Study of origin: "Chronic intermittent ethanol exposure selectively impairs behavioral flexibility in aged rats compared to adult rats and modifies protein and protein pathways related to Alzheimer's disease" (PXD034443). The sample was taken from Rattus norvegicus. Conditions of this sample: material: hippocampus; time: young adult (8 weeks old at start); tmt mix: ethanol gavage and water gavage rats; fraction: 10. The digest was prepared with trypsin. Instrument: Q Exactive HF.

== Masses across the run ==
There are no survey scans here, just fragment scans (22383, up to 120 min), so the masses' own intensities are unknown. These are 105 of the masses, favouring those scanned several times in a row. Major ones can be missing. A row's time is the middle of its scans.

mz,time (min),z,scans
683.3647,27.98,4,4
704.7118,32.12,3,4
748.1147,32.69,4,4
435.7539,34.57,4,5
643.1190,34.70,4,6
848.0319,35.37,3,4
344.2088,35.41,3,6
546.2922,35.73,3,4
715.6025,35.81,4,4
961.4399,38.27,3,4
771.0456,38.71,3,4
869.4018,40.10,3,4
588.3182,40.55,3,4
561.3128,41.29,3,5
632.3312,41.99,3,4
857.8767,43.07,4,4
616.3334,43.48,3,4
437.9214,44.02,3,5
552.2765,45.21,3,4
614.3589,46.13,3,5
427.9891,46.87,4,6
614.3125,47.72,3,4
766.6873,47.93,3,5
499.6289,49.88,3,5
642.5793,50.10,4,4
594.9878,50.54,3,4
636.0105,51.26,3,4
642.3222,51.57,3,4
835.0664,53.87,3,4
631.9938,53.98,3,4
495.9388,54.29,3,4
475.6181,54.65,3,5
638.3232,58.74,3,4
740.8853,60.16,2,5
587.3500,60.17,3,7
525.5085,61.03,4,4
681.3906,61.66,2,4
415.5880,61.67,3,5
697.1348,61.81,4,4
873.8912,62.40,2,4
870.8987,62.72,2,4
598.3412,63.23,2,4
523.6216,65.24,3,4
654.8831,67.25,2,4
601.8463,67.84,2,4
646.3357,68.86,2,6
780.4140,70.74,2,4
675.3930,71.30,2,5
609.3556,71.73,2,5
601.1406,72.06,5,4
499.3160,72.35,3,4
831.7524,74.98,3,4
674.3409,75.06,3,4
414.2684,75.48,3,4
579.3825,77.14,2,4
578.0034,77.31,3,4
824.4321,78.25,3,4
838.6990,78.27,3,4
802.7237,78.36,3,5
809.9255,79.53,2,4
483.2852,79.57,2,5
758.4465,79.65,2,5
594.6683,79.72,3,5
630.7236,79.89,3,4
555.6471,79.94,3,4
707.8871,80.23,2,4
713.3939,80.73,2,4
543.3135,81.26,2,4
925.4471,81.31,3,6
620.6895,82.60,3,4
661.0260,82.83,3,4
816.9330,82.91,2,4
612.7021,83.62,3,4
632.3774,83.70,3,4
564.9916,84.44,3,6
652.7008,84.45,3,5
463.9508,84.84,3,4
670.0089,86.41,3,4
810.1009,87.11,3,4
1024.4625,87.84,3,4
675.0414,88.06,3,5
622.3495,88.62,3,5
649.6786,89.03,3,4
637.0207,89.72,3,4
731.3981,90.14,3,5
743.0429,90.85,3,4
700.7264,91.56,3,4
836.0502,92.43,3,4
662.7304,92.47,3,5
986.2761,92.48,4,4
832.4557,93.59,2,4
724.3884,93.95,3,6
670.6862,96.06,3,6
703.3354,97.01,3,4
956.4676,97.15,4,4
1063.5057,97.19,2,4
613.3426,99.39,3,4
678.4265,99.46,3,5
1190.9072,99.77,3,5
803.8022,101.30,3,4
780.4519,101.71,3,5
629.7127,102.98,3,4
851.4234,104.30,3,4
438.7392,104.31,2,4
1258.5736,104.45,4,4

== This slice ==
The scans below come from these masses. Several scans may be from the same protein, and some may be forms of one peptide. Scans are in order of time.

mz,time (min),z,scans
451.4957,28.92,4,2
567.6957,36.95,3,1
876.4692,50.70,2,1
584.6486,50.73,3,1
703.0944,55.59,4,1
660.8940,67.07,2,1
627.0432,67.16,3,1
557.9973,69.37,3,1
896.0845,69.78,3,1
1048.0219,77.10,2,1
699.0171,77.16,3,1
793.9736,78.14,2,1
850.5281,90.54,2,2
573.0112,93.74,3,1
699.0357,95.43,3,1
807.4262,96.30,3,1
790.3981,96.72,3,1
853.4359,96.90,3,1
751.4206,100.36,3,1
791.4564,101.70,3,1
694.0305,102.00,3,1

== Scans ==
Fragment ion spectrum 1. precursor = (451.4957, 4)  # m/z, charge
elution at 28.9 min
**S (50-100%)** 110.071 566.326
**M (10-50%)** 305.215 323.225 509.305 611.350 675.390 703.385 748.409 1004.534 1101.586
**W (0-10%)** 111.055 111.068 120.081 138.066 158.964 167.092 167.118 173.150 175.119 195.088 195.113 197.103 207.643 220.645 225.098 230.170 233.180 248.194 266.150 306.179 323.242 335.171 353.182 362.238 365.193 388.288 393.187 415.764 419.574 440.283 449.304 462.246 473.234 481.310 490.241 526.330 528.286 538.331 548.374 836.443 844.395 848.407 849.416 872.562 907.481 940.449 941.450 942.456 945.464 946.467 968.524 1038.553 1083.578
Interpreted peaks:
- y2, 611.35
- y2++, 306.18
- y3, 748.41
- b1, 362.24
- b2, 509.31
- b3, 566.33
- b4, 703.39
- b7, 968.52
- b8++, 528.29
- a2, 481.31
- a3, 538.33
- a4, 675.39
- internal GH-CO, 167.09
- internal PP-CO, 167.12
- internal GH, 195.09
- internal PP, 195.11
- internal SH-CO, 197.10
- internal SH, 225.10
- internal PPA, 266.15
- internal PPAS, 353.18
- internal PASH, 393.19
- internal PPASH, 490.24
- imm. H, 110.07
- imm. F, 120.08
- cleaved tag, 305.22
Leading candidate: (tmtpro)-GFGHPPASHC(cam)K(tmtpro) [high, 99%]
From: Adhesion G protein-coupled receptor A1 (Adgra1, A0ABK0LBU6)

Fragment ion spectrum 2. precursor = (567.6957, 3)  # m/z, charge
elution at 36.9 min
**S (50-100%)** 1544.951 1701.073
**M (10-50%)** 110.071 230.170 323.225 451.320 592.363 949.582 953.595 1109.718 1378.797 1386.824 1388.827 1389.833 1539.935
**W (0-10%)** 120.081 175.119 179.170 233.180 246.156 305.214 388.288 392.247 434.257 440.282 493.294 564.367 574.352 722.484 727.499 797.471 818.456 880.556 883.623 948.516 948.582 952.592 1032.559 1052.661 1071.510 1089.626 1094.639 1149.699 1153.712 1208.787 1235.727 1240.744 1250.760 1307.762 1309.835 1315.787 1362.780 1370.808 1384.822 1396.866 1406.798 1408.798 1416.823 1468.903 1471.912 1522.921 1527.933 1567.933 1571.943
Interpreted peaks:
- y1, 451.32
- y2, 883.62
- y4, 1109.72
- y5, 1208.79
- y6, 1309.84
- b1, 392.25
- b2, 493.29
- b3, 592.36
- b5, 818.46
- b6, 1250.76
- b3-H2O, 574.35
- a3, 564.37
- p, 1701.07
- cleaved tag, 305.21
Leading candidate: (tmtpro)-STVPEK(tmtpro)K(tmtpro) [high, 99%]
From: Haptoglobin (Hp, P06866)

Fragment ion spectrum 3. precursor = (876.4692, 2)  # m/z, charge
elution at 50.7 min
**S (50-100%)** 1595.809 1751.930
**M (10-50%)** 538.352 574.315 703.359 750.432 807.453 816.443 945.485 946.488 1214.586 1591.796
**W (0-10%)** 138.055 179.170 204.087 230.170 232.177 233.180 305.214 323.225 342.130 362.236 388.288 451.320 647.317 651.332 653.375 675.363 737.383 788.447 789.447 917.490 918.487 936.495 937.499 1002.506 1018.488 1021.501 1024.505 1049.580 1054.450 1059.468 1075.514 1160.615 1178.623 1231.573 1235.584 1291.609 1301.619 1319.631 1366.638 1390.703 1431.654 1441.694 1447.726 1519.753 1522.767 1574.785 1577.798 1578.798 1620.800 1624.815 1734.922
Interpreted peaks:
- y1, 451.32
- y2, 538.35
- y3, 653.38
- y4, 750.43
- y5, 807.45
- y6, 936.50
- y7, 1049.58
- y8, 1178.62
- y10, 1390.70
- b1, 362.24
- b3, 574.32
- b4, 703.36
- b5, 816.44
- b6, 945.49
- b7, 1002.51
- b9, 1214.59
- b10, 1301.62
- y5-H2O, 789.45
- y6-H2O, 918.49
- y8-H2O, 1160.62
- a4, 675.36
- a5, 788.45
- a6, 917.49
- p, 1751.93
- internal PDE, 342.13
- cleaved tag, 305.21
- y6 M+1, 937.50
- b6 M+1, 946.49
Leading candidate: (tmtpro)-GPDELEGPDSK(tmtpro) [high, 99%]
From: Protein PRRC2A (Prrc2a, Q6MG48)

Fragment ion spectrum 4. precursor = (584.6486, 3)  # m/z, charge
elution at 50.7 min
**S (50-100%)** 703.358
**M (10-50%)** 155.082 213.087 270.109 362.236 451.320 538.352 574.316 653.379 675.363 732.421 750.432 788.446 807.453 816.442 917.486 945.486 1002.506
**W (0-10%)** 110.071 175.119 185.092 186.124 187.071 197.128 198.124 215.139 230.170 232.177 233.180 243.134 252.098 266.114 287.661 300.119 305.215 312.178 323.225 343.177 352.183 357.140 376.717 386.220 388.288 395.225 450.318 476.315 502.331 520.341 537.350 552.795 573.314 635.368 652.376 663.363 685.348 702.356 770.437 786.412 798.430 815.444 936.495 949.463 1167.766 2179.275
The same neutral mass as scan 3, in a different charge state and at about the same time. Recurring here: that scan's b6, b7, y1, y2, y3, y4, y5 and y6.
Interpreted peaks:
- y1, 451.32
- y2, 538.35
- y3, 653.38
- y4, 750.43
- y5, 807.45
- y6, 936.50
- b1, 362.24
- b3, 574.32
- b4, 703.36
- b5, 816.44
- b6, 945.49
- b7, 1002.51
- y2-H2O, 520.34
- y3-H2O, 635.37
- y4-H2O, 732.42
- y5-H2O++, 395.23
- b4-H2O, 685.35
- b5-H2O, 798.43
- a4, 675.36
- a5, 788.45
- a6, 917.49
- internal GP, 155.08
- internal PD-CO, 185.09
- internal EG, 187.07
- internal PD, 213.09
- internal EL-CO, 215.14
- internal EL, 243.13
- internal GPD, 270.11
- internal PDS, 300.12
- internal GPDS, 357.14
- cleaved tag, 305.22
Leading candidate: (tmtpro)-GPDELEGPDSK(tmtpro) [high, 99%]
From: Protein PRRC2A (Prrc2a, Q6MG48)

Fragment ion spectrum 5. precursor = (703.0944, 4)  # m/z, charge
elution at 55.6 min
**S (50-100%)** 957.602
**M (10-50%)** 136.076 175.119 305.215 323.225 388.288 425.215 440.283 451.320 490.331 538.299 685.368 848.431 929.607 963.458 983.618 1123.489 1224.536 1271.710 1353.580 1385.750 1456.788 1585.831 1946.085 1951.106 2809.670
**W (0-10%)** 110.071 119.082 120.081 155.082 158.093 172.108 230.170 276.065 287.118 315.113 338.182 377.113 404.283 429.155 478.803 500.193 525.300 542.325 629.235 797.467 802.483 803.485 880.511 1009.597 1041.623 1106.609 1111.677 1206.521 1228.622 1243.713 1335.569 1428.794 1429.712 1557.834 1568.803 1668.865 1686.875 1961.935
Interpreted peaks:
- y1, 175.12
- y2, 338.18
- y3, 425.22
- y4, 538.30
- y5, 685.37
- y6, 848.43
- y7, 963.46
- y8, 1123.49
- y9, 1224.54
- y10, 1353.58
- b2, 525.30
- b3, 957.60
- b5, 1111.68
- b6, 1271.71
- b7, 1385.75
- b8, 1456.79
- b9, 1585.83
- b10, 1686.88
- b12, 1961.94
- y1-NH3, 158.09
- y9-H2O, 1206.52
- y10-H2O, 1335.57
- b9-NH3, 1568.80
- b10-H2O, 1668.87
- a1, 440.28
- a3, 929.61
- a6, 1243.71
- a8, 1428.79
- a9, 1557.83
- internal PG, 155.08
- internal C(cam)D, 276.07
- internal PGC(cam), 315.11
- internal TC(cam)D, 377.11
- internal PGC(cam)N, 429.16
- internal GK(tmtpro), 490.33
- internal PGC(cam)NA, 500.19
- internal PGC(cam)NAE, 629.24
- imm. F, 120.08
- imm. Y, 136.08
- cleaved tag, 305.22
Leading candidate: (tmtpro)-YGK(tmtpro)PGC(cam)NAETC(cam)DYFLSYR [high, 99%]
From: DOMON domain-containing protein FRRS1L (Frrs1l, D3ZE85)

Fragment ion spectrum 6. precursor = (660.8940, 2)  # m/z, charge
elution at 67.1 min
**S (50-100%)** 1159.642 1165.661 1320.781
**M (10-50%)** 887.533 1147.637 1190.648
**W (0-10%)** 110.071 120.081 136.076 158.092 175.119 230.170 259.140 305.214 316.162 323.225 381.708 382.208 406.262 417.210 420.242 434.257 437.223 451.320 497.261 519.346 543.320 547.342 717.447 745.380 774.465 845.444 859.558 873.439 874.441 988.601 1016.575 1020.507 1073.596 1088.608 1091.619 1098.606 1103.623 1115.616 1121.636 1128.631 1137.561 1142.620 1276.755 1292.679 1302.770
Interpreted peaks:
- y1, 175.12
- y9, 887.53
- b1, 434.26
- b2, 547.34
- b4, 717.45
- b5, 774.47
- b7, 988.60
- y1-NH3, 158.09
- y2-NH3, 259.14
- y3-NH3, 316.16
- y4-NH3, 417.21
- a1, 406.26
- a2, 519.35
- p, 1320.78
- cleaved tag, 305.21
Leading candidate: (tmtpro)-EILGGLTGTR [fairly high, 90%]
From: Far upstream element binding protein 3 (Fubp3, G3V829)

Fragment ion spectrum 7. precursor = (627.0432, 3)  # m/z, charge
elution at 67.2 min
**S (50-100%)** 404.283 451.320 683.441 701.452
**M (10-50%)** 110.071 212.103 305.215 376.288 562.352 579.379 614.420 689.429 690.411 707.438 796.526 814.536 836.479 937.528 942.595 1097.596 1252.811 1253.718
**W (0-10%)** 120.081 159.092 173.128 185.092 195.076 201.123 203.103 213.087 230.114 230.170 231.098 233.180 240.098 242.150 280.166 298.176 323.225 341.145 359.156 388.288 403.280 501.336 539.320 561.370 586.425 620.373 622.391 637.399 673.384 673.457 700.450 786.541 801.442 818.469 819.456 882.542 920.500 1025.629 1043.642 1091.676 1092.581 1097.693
Interpreted peaks:
- y1, 451.32
- y2, 579.38
- y3, 707.44
- y4, 836.48
- y5, 937.53
- b1, 404.28
- b2, 501.34
- b3, 614.42
- b4, 701.45
- b5, 814.54
- b6, 942.60
- b7, 1043.64
- y2-H2O, 561.37
- y2-NH3, 562.35
- y3-H2O, 689.43
- y3-NH3, 690.41
- y4-H2O, 818.47
- y4-NH3, 819.46
- y5-NH3, 920.50
- b4-H2O, 683.44
- b5-H2O, 796.53
- b7-H2O, 1025.63
- a1, 376.29
- a3, 586.43
- a4, 673.46
- a5, 786.54
- internal LS-CO, 173.13
- internal LS, 201.12
- internal TE-CO, 203.10
- internal QT-H2O, 212.10
- internal TE-H2O, 213.09
- internal QT, 230.11
- internal TE, 231.10
- internal LQ, 242.15
- internal PLS-H2O, 280.17
- internal PLS, 298.18
- internal QTE-H2O, 341.15
- internal QTE, 359.16
- internal PLSLQ, 539.32
- cleaved tag, 305.22
Leading candidate: (tmtpro)-VPLSLQTEQQK(tmtpro) [high, 99%]
From: Ectonucleotide pyrophosphatase/phosphodiesterase family member 5 (Enpp5, P84039)

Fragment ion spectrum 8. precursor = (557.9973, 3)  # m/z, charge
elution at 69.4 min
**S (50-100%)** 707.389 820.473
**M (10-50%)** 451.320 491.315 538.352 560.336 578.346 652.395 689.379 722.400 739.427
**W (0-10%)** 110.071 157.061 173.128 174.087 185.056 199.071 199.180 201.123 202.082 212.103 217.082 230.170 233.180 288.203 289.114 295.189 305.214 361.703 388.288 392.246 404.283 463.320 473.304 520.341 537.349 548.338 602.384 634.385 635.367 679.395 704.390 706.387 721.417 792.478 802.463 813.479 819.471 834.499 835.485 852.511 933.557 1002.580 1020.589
Interpreted peaks:
- y1, 451.32
- y2, 538.35
- y3, 652.40
- y4, 739.43
- y5, 852.51
- b1, 392.25
- b2, 491.32
- b3, 578.35
- b4, 707.39
- b5, 820.47
- b6, 933.56
- b7, 1020.59
- y2-H2O, 520.34
- y3-H2O, 634.39
- y3-NH3, 635.37
- y4-H2O, 721.42
- y4-NH3, 722.40
- y4-NH3++, 361.70
- y5-H2O, 834.50
- y5-NH3, 835.49
- b2-H2O, 473.30
- b3-H2O, 560.34
- b4-H2O, 689.38
- b5-H2O, 802.46
- b7-H2O, 1002.58
- a2, 463.32
- a4, 679.40
- a5, 792.48
- internal LS-CO, 173.13
- internal SN-CO, 174.09
- internal SE-H2O, 199.07
- internal LS, 201.12
- internal SN, 202.08
- internal SE, 217.08
- internal SNS, 289.11
- cleaved tag, 305.21
Leading candidate: (tmtpro)-SVSELLSNSK(tmtpro) [high, 99%]
From: E3 ubiquitin-protein ligase HACE1 (Hace1, D3ZBM7)

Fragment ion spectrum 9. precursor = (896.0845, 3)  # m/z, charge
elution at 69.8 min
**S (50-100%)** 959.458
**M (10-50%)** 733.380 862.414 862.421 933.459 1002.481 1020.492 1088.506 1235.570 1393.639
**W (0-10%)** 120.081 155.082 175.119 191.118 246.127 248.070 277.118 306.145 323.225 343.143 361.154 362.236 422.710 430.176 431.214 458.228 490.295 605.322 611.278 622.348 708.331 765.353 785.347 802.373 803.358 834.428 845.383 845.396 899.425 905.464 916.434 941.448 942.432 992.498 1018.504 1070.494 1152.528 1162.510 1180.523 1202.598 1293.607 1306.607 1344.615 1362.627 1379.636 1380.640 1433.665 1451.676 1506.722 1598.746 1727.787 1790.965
Interpreted peaks:
- y1, 175.12
- y5, 611.28
- y5++, 306.15
- y6, 708.33
- y7, 765.35
- y8, 862.41
- y9, 959.46
- y10, 1088.51
- y11, 1235.57
- y12, 1306.61
- y13, 1393.64
- y14, 1506.72
- b1, 362.24
- b2, 490.30
- b3, 605.32
- b4, 733.38
- b5, 862.42
- b6, 933.46
- b7, 1020.49
- b8, 1180.52
- b9, 1293.61
- b10, 1380.64
- b11, 1451.68
- b12, 1598.75
- b13, 1727.79
- y8-NH3, 845.38
- y9-H2O, 941.45
- y9-NH3, 942.43
- y10-H2O, 1070.49
- b5-NH3, 845.40
- b6-NH3, 916.43
- b7-H2O, 1002.48
- b8-H2O, 1162.51
- b10-H2O, 1362.63
- b11-H2O, 1433.67
- a5, 834.43
- a6, 905.46
- a7, 992.50
- a8, 1152.53
- internal PG, 155.08
- internal SC(cam), 248.07
- internal FE, 277.12
- internal SC(cam)I-H2O, 343.14
- internal SC(cam)I, 361.15
- imm. F, 120.08
Leading candidate: (tmtpro)-GQDQEASC(cam)ISAFEPPGPGSYER [high, 99%]
From: E3 ubiquitin-protein ligase HACE1 (Hace1, D3ZBM7)

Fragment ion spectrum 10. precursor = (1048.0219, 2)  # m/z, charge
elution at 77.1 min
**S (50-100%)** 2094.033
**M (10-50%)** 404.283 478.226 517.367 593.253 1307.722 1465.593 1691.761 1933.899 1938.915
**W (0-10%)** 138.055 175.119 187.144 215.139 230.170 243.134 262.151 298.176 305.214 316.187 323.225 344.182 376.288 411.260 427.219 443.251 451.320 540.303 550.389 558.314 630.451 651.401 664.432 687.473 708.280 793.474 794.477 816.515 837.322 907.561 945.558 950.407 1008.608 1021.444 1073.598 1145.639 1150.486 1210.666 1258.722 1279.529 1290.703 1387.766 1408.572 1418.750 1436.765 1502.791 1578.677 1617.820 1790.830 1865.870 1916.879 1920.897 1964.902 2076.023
Interpreted peaks:
- y1, 175.12
- y2, 262.15
- y4, 478.23
- y5, 593.25
- y6, 708.28
- y7, 837.32
- y8, 950.41
- y9, 1021.44
- y10, 1150.49
- y11, 1279.53
- y12, 1408.57
- y13, 1465.59
- y14, 1578.68
- y15, 1691.76
- b1, 404.28
- b2, 517.37
- b3, 630.45
- b4, 687.47
- b5, 816.52
- b6, 945.56
- b8, 1145.64
- b9, 1258.72
- b10, 1387.77
- b11, 1502.79
- b12, 1617.82
- a1, 376.29
- internal LE-CO, 215.14
- internal LE, 243.13
- cleaved tag, 305.21
Leading candidate: (tmtpro)-VLLGEEEALEDDSESR [high, 99%]
From: Huntingtin (Htt, P51111)

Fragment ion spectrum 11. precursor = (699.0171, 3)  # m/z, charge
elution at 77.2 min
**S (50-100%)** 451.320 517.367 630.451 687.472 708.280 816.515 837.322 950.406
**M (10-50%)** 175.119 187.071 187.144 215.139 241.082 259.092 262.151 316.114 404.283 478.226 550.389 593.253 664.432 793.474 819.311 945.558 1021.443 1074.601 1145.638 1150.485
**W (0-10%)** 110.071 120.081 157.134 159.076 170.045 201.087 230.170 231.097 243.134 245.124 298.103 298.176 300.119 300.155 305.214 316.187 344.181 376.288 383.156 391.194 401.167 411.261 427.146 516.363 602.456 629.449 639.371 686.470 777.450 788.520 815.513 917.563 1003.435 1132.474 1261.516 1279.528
Same neutral mass as scan 10, at another charge and at about the same time. The peaks in common include scan 10's y4, y5, y6, y7, y8, y9, y10 and y11.
Interpreted peaks:
- y1, 175.12
- y2, 262.15
- y3, 391.19
- y4, 478.23
- y5, 593.25
- y6, 708.28
- y7, 837.32
- y8, 950.41
- y9, 1021.44
- y10, 1150.49
- y11, 1279.53
- b1, 404.28
- b2, 517.37
- b3, 630.45
- b4, 687.47
- b5, 816.52
- b6, 945.56
- b7, 1074.60
- b8, 1145.64
- y2-NH3, 245.12
- y7-H2O, 819.31
- y9-H2O, 1003.44
- y10-H2O, 1132.47
- y11-H2O, 1261.52
- a1, 376.29
- a3, 602.46
- a5, 788.52
- a6, 917.56
- internal GE-CO, 159.08
- internal GE, 187.07
- internal EA, 201.09
- internal LE-CO, 215.14
- internal EE-CO, 231.10
- internal EE-H2O, 241.08
- internal LE, 243.13
- internal EE, 259.09
- internal GEE-H2O, 298.10
- internal LGE, 300.16
- internal GEE, 316.11
- cleaved tag, 305.21
Leading candidate: (tmtpro)-VLLGEEEALEDDSESR [high, 99%]
From: Huntingtin (Htt, P51111)

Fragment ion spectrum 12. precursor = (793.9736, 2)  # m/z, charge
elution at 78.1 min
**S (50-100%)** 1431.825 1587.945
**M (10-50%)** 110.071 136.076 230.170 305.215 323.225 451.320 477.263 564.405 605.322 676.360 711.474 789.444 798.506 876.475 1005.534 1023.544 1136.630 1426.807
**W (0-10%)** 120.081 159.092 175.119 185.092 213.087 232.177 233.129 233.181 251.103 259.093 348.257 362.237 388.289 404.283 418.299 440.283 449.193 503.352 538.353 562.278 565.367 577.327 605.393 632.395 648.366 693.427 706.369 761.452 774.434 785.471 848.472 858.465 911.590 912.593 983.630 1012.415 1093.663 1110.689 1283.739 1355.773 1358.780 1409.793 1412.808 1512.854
Interpreted peaks:
- y1, 451.32
- y2, 564.41
- y3, 711.47
- y4, 798.51
- y5, 911.59
- y7, 1110.69
- b1, 362.24
- b2, 477.26
- b3, 605.32
- b4, 676.36
- b5, 789.44
- b6, 876.48
- b7, 1023.54
- b8, 1136.63
- y7-NH3, 1093.66
- b6-H2O, 858.47
- b7-H2O, 1005.53
- a3, 577.33
- a4, 648.37
- a5, 761.45
- imm. F, 120.08
- cleaved tag, 305.22
Leading candidate: (tmtpro)-GDQALSFLK(tmtpro) [high, 99%]
From: ADP/ATP translocase 1 (Slc25a4, Q05962)

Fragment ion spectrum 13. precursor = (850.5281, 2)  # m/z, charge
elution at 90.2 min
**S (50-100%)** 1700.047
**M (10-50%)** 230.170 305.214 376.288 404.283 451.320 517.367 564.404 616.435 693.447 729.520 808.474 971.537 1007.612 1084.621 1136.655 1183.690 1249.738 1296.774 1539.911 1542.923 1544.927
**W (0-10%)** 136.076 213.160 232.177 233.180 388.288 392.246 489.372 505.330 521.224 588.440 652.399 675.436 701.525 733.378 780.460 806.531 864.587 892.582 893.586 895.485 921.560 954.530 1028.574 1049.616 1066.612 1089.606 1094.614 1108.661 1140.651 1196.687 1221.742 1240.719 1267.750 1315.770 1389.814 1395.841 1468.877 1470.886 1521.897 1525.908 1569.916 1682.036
Interpreted peaks:
- y1, 451.32
- y2, 564.40
- y3, 693.45
- y4, 808.47
- y5, 971.54
- y6, 1084.62
- y7, 1183.69
- y8, 1296.77
- b1, 404.28
- b2, 517.37
- b3, 616.44
- b4, 729.52
- b5, 892.58
- b6, 1007.61
- b7, 1136.66
- b8, 1249.74
- y3-H2O, 675.44
- y6-H2O, 1066.61
- a1, 376.29
- a2, 489.37
- a3, 588.44
- a4, 701.53
- a5, 864.59
- a7, 1108.66
- a8, 1221.74
- p, 1700.05
- internal LV, 213.16
- internal LYDE, 521.22
- imm. Y, 136.08
- cleaved tag, 305.21
- b5 M+1, 893.59
Leading candidate: (tmtpro)-VLVLYDEIK(tmtpro) [high, 99%]
From: ADP/ATP translocase 1 (Slc25a4, Q05962) (or a close relative)

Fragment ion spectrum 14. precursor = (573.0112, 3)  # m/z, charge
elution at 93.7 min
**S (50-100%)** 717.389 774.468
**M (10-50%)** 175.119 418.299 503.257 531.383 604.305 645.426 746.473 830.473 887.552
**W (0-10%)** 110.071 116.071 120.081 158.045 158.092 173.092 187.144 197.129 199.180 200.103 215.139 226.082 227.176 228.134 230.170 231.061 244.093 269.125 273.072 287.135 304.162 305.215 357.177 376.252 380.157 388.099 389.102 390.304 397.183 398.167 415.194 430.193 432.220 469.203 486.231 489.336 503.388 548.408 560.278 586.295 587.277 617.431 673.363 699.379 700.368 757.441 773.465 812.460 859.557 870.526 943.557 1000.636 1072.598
Interpreted peaks:
- y1, 175.12
- y2, 304.16
- y3, 432.22
- y4, 503.26
- y5, 604.31
- y6, 717.39
- y7, 830.47
- y8, 943.56
- y9, 1072.60
- b1, 418.30
- b2, 531.38
- b3, 645.43
- b4, 774.47
- b5, 887.55
- b6, 1000.64
- y1-NH3, 158.09
- y2-NH3, 287.14
- y3-NH3, 415.19
- y4-NH3, 486.23
- y5-H2O, 586.30
- y5-NH3, 587.28
- y6-H2O, 699.38
- y6-NH3, 700.37
- y7-H2O, 812.46
- b4-NH3, 757.44
- b5-NH3, 870.53
- a1, 390.30
- a2, 503.39
- a3, 617.43
- a4, 746.47
- a5, 859.56
- internal TA, 173.09
- internal LT-CO, 187.14
- internal LT-H2O, 197.13
- internal LI-CO, 199.18
- internal AQ, 200.10
- internal LT, 215.14
- internal NE-H2O, 226.08
- internal LI, 227.18
- internal IN, 228.13
- internal NE, 244.09
- internal INE, 357.18
- internal TAQE, 430.19
- cleaved tag, 305.22
Leading candidate: (tmtpro)-IINELILTAQER [high, 99%]
From: Far upstream element binding protein 3 (Fubp3, G3V829)

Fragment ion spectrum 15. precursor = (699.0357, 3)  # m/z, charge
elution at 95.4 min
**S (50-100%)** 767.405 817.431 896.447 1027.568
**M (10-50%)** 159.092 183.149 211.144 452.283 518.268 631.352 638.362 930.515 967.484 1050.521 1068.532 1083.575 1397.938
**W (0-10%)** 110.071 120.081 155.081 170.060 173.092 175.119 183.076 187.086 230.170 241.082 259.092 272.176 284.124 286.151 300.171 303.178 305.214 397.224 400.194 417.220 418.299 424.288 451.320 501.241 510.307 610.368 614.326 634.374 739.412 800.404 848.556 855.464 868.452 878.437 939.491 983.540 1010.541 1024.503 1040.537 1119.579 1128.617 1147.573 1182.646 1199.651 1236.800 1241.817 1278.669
Interpreted peaks:
- y1, 175.12
- y2, 303.18
- y3, 417.22
- y4, 518.27
- y5, 631.35
- y6, 817.43
- y7, 930.52
- y8, 1027.57
- y9, 1128.62
- y10, 1199.65
- b1, 452.28
- b2, 638.36
- b3, 767.41
- b4, 896.45
- b5, 967.48
- b6, 1068.53
- b8, 1278.67
- y2-NH3, 286.15
- y3-NH3, 400.19
- y4-NH3, 501.24
- y5-NH3, 614.33
- y6-NH3, 800.40
- y8-NH3, 1010.54
- b4-H2O, 878.44
- b6-H2O, 1050.52
- b7-H2O, 1147.57
- a1, 424.29
- a2, 610.37
- a3, 739.41
- a4, 868.45
- a5, 939.49
- a6, 1040.54
- internal AT-H2O, 155.08
- internal AT, 173.09
- internal PL-CO, 183.15
- internal PL, 211.14
- internal EE-H2O, 241.08
- internal EE, 259.09
- internal LW-CO, 272.18
- internal LW, 300.17
- internal PLW, 397.22
- internal PLWI, 510.31
- imm. F, 120.08
- imm. W, 159.09
- cleaved tag, 305.21
Leading candidate: (tmtpro)-FWEEATPLWITNQR [high, 99%]
From: Ectonucleotide pyrophosphatase/phosphodiesterase family member 5 (Enpp5, P84039)

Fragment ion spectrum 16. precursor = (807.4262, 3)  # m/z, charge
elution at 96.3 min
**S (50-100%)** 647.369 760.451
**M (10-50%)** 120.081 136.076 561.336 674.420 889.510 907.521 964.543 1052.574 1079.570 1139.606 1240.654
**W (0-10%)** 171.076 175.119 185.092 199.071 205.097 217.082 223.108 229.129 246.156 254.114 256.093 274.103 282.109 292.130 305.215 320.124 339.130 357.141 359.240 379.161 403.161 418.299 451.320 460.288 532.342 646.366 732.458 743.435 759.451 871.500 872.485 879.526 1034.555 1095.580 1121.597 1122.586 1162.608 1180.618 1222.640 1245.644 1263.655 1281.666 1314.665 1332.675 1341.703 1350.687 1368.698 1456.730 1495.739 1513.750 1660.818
Interpreted peaks:
- y1, 175.12
- y2, 246.16
- y3, 359.24
- y4, 460.29
- y5, 561.34
- y6, 674.42
- y8, 889.51
- y9, 1052.57
- y10, 1139.61
- y11, 1240.65
- y12, 1341.70
- y13, 1456.73
- y14, 1513.75
- y15, 1660.82
- b1, 418.30
- b2, 532.34
- b3, 647.37
- b4, 760.45
- b5, 907.52
- b6, 964.54
- b7, 1079.57
- b8, 1180.62
- b9, 1281.67
- b10, 1368.70
- y2-NH3, 229.13
- y8-H2O, 871.50
- y8-NH3, 872.49
- y9-H2O, 1034.56
- y10-H2O, 1121.60
- y10-NH3, 1122.59
- y11-H2O, 1222.64
- y14-H2O, 1495.74
- b8-H2O, 1162.61
- b9-H2O, 1263.66
- b10-H2O, 1350.69
- a4, 732.46
- a5, 879.53
- internal DT-H2O, 199.07
- internal FG, 205.10
- internal DT, 217.08
- internal GDT-H2O, 256.09
- internal GDT, 274.10
- internal YQ, 292.13
- internal FGD, 320.12
- internal SYQ, 379.16
- imm. F, 120.08
- imm. Y, 136.08
- cleaved tag, 305.22
Leading candidate: (tmtpro)-LNDLFGDTTSYQSLTTLAR [high, 99%]
From: Huntingtin (Htt, P51111)

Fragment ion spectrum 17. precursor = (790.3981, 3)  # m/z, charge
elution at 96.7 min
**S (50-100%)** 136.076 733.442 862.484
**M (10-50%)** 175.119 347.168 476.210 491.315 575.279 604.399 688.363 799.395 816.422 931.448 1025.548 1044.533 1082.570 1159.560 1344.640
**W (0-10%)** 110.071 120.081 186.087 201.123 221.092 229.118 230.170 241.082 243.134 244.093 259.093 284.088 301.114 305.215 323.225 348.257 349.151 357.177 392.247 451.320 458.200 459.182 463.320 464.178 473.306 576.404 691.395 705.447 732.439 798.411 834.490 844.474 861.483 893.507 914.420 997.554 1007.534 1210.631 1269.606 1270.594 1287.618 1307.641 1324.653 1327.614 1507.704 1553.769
Interpreted peaks:
- y1, 175.12
- y3, 347.17
- y4, 476.21
- y5, 575.28
- y6, 688.36
- y7, 816.42
- y8, 931.45
- y9, 1044.53
- y10, 1159.56
- y11, 1287.62
- y12, 1344.64
- y13, 1507.70
- b1, 392.25
- b2, 491.32
- b3, 604.40
- b4, 733.44
- b5, 862.48
- b6, 1025.55
- b7, 1082.57
- b8, 1210.63
- b11, 1553.77
- y4-H2O, 458.20
- y4-NH3, 459.18
- y7-H2O, 798.41
- y7-NH3, 799.40
- y8-NH3, 914.42
- y11-H2O, 1269.61
- y11-NH3, 1270.59
- y12-NH3, 1327.61
- b2-H2O, 473.31
- b5-H2O, 844.47
- b6-H2O, 1007.53
- b9-H2O, 1307.64
- a2, 463.32
- a3, 576.40
- a4, 705.45
- a5, 834.49
- a6, 997.55
- internal GQ, 186.09
- internal DL-CO, 201.12
- internal YG, 221.09
- internal DL, 229.12
- internal EE-H2O, 241.08
- internal LE, 243.13
- internal QD, 244.09
- internal EE, 259.09
- internal GQD, 301.11
- internal YGQ, 349.15
- internal QDL, 357.18
- internal YGQD, 464.18
- imm. Y, 136.08
- cleaved tag, 305.22
Leading candidate: (tmtpro)-SVLEEYGQDLDQLVEGDR [high, 99%]
From: Neuralized-like protein 4 (Neurl4, D4A198)

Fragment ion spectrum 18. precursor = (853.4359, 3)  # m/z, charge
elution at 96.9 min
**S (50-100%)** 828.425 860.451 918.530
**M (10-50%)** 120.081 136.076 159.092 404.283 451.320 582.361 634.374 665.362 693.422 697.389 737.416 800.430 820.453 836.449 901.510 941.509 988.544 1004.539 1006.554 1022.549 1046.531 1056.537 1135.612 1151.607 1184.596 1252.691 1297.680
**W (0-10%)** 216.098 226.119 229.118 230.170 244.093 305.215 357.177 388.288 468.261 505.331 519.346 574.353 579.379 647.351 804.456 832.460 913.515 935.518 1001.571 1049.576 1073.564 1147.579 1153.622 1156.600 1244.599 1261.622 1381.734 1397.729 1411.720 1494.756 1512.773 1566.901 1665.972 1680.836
Interpreted peaks:
- y1, 451.32
- y2, 582.36
- y3, 697.39
- y4, 860.45
- y5, 1046.53
- y6, 1147.58
- y7, 1261.62
- b1, 404.28
- b2, 505.33
- b3, 665.36
- b4, 828.43
- b5, 941.51
- b6, 1056.54
- b7, 1184.60
- b8, 1297.68
- b9, 1411.72
- b10, 1512.77
- y7-NH3, 1244.60
- b3-H2O, 647.35
- b10-H2O, 1494.76
- b11-H2O, 1680.84
- a4, 800.43
- a5, 913.52
- a7, 1156.60
- internal NT, 216.10
- internal ID, 229.12
- internal DQ, 244.09
- internal IDQ, 357.18
- imm. Y, 136.08
- imm. W, 159.09
- cleaved tag, 305.22
Leading candidate: (tmtpro)-VTC(cam)YIDQLNTWYDMK(tmtpro) [high, 99%]
From: WASH complex subunit 5 (Washc5, A0A8I6AFP0)
Likely also present: (tmtpro)-TIDWVSFVEIM(ox)PQNQK(tmtpro)/3 at m/z 853.80, with b2 519.35, y2 579.38, b3 634.37, y3 693.42, b4 820.45, y5 918.53, b6 1006.55, b7 1153.62, b8 1252.69, b9 1381.73

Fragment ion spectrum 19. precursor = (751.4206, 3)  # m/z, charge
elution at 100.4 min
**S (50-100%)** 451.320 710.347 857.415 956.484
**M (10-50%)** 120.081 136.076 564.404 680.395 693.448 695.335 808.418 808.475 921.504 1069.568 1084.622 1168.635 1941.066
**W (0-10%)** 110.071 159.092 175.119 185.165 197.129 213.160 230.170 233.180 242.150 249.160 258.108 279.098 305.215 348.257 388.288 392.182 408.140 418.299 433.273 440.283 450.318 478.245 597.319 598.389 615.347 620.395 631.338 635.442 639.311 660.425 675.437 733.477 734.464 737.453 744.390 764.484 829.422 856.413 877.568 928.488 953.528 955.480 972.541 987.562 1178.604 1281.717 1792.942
Compared with scan 13, this peptide measures about 552.20 Da heavier. The peaks in common include scan 13's y1, y2, y3, y4 and y6. Shifted by that mass: scan 13's b1 to 956.48 (b7 here), b2 to 1069.57 (b8 here), b3 to 1168.64 (b9 here), b4 to 1281.72 (b10 here).
Interpreted peaks:
- y1, 451.32
- y2, 564.40
- y3, 693.45
- y4, 808.48
- y6, 1084.62
- b4, 639.31
- b5, 710.35
- b6, 857.42
- b7, 956.48
- b8, 1069.57
- b9, 1168.64
- b10, 1281.72
- y3-H2O, 675.44
- y5-H2O, 953.53
- a6, 829.42
- a7, 928.49
- internal VL-CO, 185.17
- internal VL, 213.16
- internal YD, 279.10
- internal LYD, 392.18
- internal YDE, 408.14
- imm. F, 120.08
- imm. Y, 136.08
- cleaved tag, 305.22
Leading candidate: (tmtpro)-GM(diox)GGAFVLVLYDEIK(tmtpro) [fairly high, 85%]
From: ADP/ATP translocase 1 (Slc25a4, Q05962) (or a close relative)

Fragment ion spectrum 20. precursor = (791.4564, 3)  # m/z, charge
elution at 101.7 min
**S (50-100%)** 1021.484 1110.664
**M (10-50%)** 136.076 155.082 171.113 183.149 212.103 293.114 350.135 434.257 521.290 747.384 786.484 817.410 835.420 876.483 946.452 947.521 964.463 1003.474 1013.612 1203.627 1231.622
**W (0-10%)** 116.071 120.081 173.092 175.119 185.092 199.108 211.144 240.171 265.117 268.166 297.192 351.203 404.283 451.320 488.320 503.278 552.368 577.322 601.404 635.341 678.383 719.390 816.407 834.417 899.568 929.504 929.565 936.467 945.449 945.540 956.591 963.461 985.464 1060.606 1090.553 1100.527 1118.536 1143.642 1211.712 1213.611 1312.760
Interpreted peaks:
- y1, 175.12
- y4, 488.32
- y5, 601.40
- y7, 786.48
- y8, 899.57
- y9, 956.59
- y10, 1013.61
- y11, 1110.66
- y12, 1211.71
- y13, 1312.76
- b2, 199.11
- b6, 635.34
- b8, 876.48
- b9, 947.52
- b10, 1060.61
- b9-H2O, 929.50
- b11-H2O, 1143.64
- a2, 171.11
- a3, 268.17
- internal PGG, 212.10
- internal PPELLQ, 678.38
Leading candidate: TPPPELLQALTTPGGLGQLTLVR [high, 99%]
From: Huntingtin (Htt, P51111)

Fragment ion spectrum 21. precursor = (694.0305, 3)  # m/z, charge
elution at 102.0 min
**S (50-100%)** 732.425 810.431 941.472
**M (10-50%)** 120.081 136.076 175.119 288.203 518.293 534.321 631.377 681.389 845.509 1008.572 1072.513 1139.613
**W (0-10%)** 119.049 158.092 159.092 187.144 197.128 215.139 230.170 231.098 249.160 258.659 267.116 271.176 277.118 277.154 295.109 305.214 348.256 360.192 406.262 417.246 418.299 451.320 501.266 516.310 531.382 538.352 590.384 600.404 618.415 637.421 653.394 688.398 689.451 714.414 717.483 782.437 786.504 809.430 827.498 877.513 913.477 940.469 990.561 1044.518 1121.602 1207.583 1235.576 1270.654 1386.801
Interpreted peaks:
- y1, 175.12
- y2, 288.20
- y3, 417.25
- y4, 518.29
- y5, 631.38
- y6, 732.43
- y7, 845.51
- y8, 1008.57
- y9, 1139.61
- y10, 1270.65
- b1, 406.26
- b2, 534.32
- b3, 681.39
- b4, 810.43
- b5, 941.47
- b6, 1072.51
- b7, 1235.58
- y1-NH3, 158.09
- y2-NH3, 271.18
- y4-NH3, 501.27
- y6-H2O, 714.41
- y7-H2O, 827.50
- y8-H2O, 990.56
- y9-H2O, 1121.60
- b2-H2O, 516.31
- a3, 653.39
- a4, 782.44
- a5, 913.48
- a6, 1044.52
- a7, 1207.58
- internal LT-CO, 187.14
- internal LT-H2O, 197.13
- internal LT, 215.14
- internal TE, 231.10
- internal YL-CO, 249.16
- internal MY-CO, 267.12
- internal FE, 277.12
- internal YL, 277.15
- internal MY, 295.11
- imm. F, 120.08
- imm. Y, 136.08
- cleaved tag, 305.21
Leading candidate: (tmtpro)-TQFEMMYLTLTELR [high, 99%]
From: a variant or close relative of Huntingtin (Htt, P51111)

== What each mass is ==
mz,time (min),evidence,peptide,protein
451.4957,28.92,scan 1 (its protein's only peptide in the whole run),(tmtpro)-GFGHPPASHC(cam)K(tmtpro),Adgra1 (rests on one peptide)
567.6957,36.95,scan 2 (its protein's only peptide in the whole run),(tmtpro)-STVPEK(tmtpro)K(tmtpro),Hp (rests on one peptide)
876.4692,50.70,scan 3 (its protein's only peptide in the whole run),(tmtpro)-GPDELEGPDSK(tmtpro),Prrc2a (rests on one peptide)
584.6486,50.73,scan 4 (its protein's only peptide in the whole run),(tmtpro)-GPDELEGPDSK(tmtpro),Prrc2a (rests on one peptide)
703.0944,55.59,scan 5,(tmtpro)-YGK(tmtpro)PGC(cam)NAETC(cam)DYFLSYR,Frrs1l
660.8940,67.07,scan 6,(tmtpro)-EILGGLTGTR,Fubp3
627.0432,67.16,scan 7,(tmtpro)-VPLSLQTEQQK(tmtpro),Enpp5
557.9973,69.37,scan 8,(tmtpro)-SVSELLSNSK(tmtpro),Hace1
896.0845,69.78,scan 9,(tmtpro)-GQDQEASC(cam)ISAFEPPGPGSYER,Hace1
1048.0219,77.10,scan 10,(tmtpro)-VLLGEEEALEDDSESR,Htt
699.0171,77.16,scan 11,(tmtpro)-VLLGEEEALEDDSESR,Htt
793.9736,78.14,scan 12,(tmtpro)-GDQALSFLK(tmtpro),Slc25a4
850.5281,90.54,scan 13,(tmtpro)-VLVLYDEIK(tmtpro),Slc25a4 (or a close relative)
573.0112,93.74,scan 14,(tmtpro)-IINELILTAQER,Fubp3
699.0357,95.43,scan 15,(tmtpro)-FWEEATPLWITNQR,Enpp5
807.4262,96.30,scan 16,(tmtpro)-LNDLFGDTTSYQSLTTLAR,Htt
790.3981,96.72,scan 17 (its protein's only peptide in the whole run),(tmtpro)-SVLEEYGQDLDQLVEGDR,Neurl4 (rests on one peptide)
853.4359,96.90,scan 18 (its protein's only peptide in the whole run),(tmtpro)-VTC(cam)YIDQLNTWYDMK(tmtpro),Washc5 (rests on one peptide)
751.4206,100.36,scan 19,(tmtpro)-GM(diox)GGAFVLVLYDEIK(tmtpro),Slc25a4 (or a close relative)
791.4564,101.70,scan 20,TPPPELLQALTTPGGLGQLTLVR,Htt
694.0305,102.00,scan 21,(tmtpro)-TQFEMMYLTLTELR,a variant or close relative of Htt

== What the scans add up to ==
- Scans 6 and 14: 2 peptides of Far upstream element binding protein 3 (Fubp3, G3V829). These scans cover residues 316-337 of its 575 residues.
- Scans 7 and 15: 2 peptides of Ectonucleotide pyrophosphatase/phosphodiesterase family member 5 (Enpp5, P84039). These scans cover residues 19-29 and 116-129 of its 477 residues.
- Scans 8 and 9: 2 peptides of E3 ubiquitin-protein ligase HACE1 (Hace1, D3ZBM7). These scans cover residues 45-54 and 397-418 of its 909 residues.
- Scans 10, 11, 16, 20 and 21: 4 peptides of Huntingtin (Htt, P51111) or of its close relatives.
- Scans 12, 13 and 19: 3 peptides of ADP/ATP translocase 1 (Slc25a4, Q05962). These scans cover residues 2-10 and 281-295 of its 298 residues. 2 of the peptides could also come from a close relative.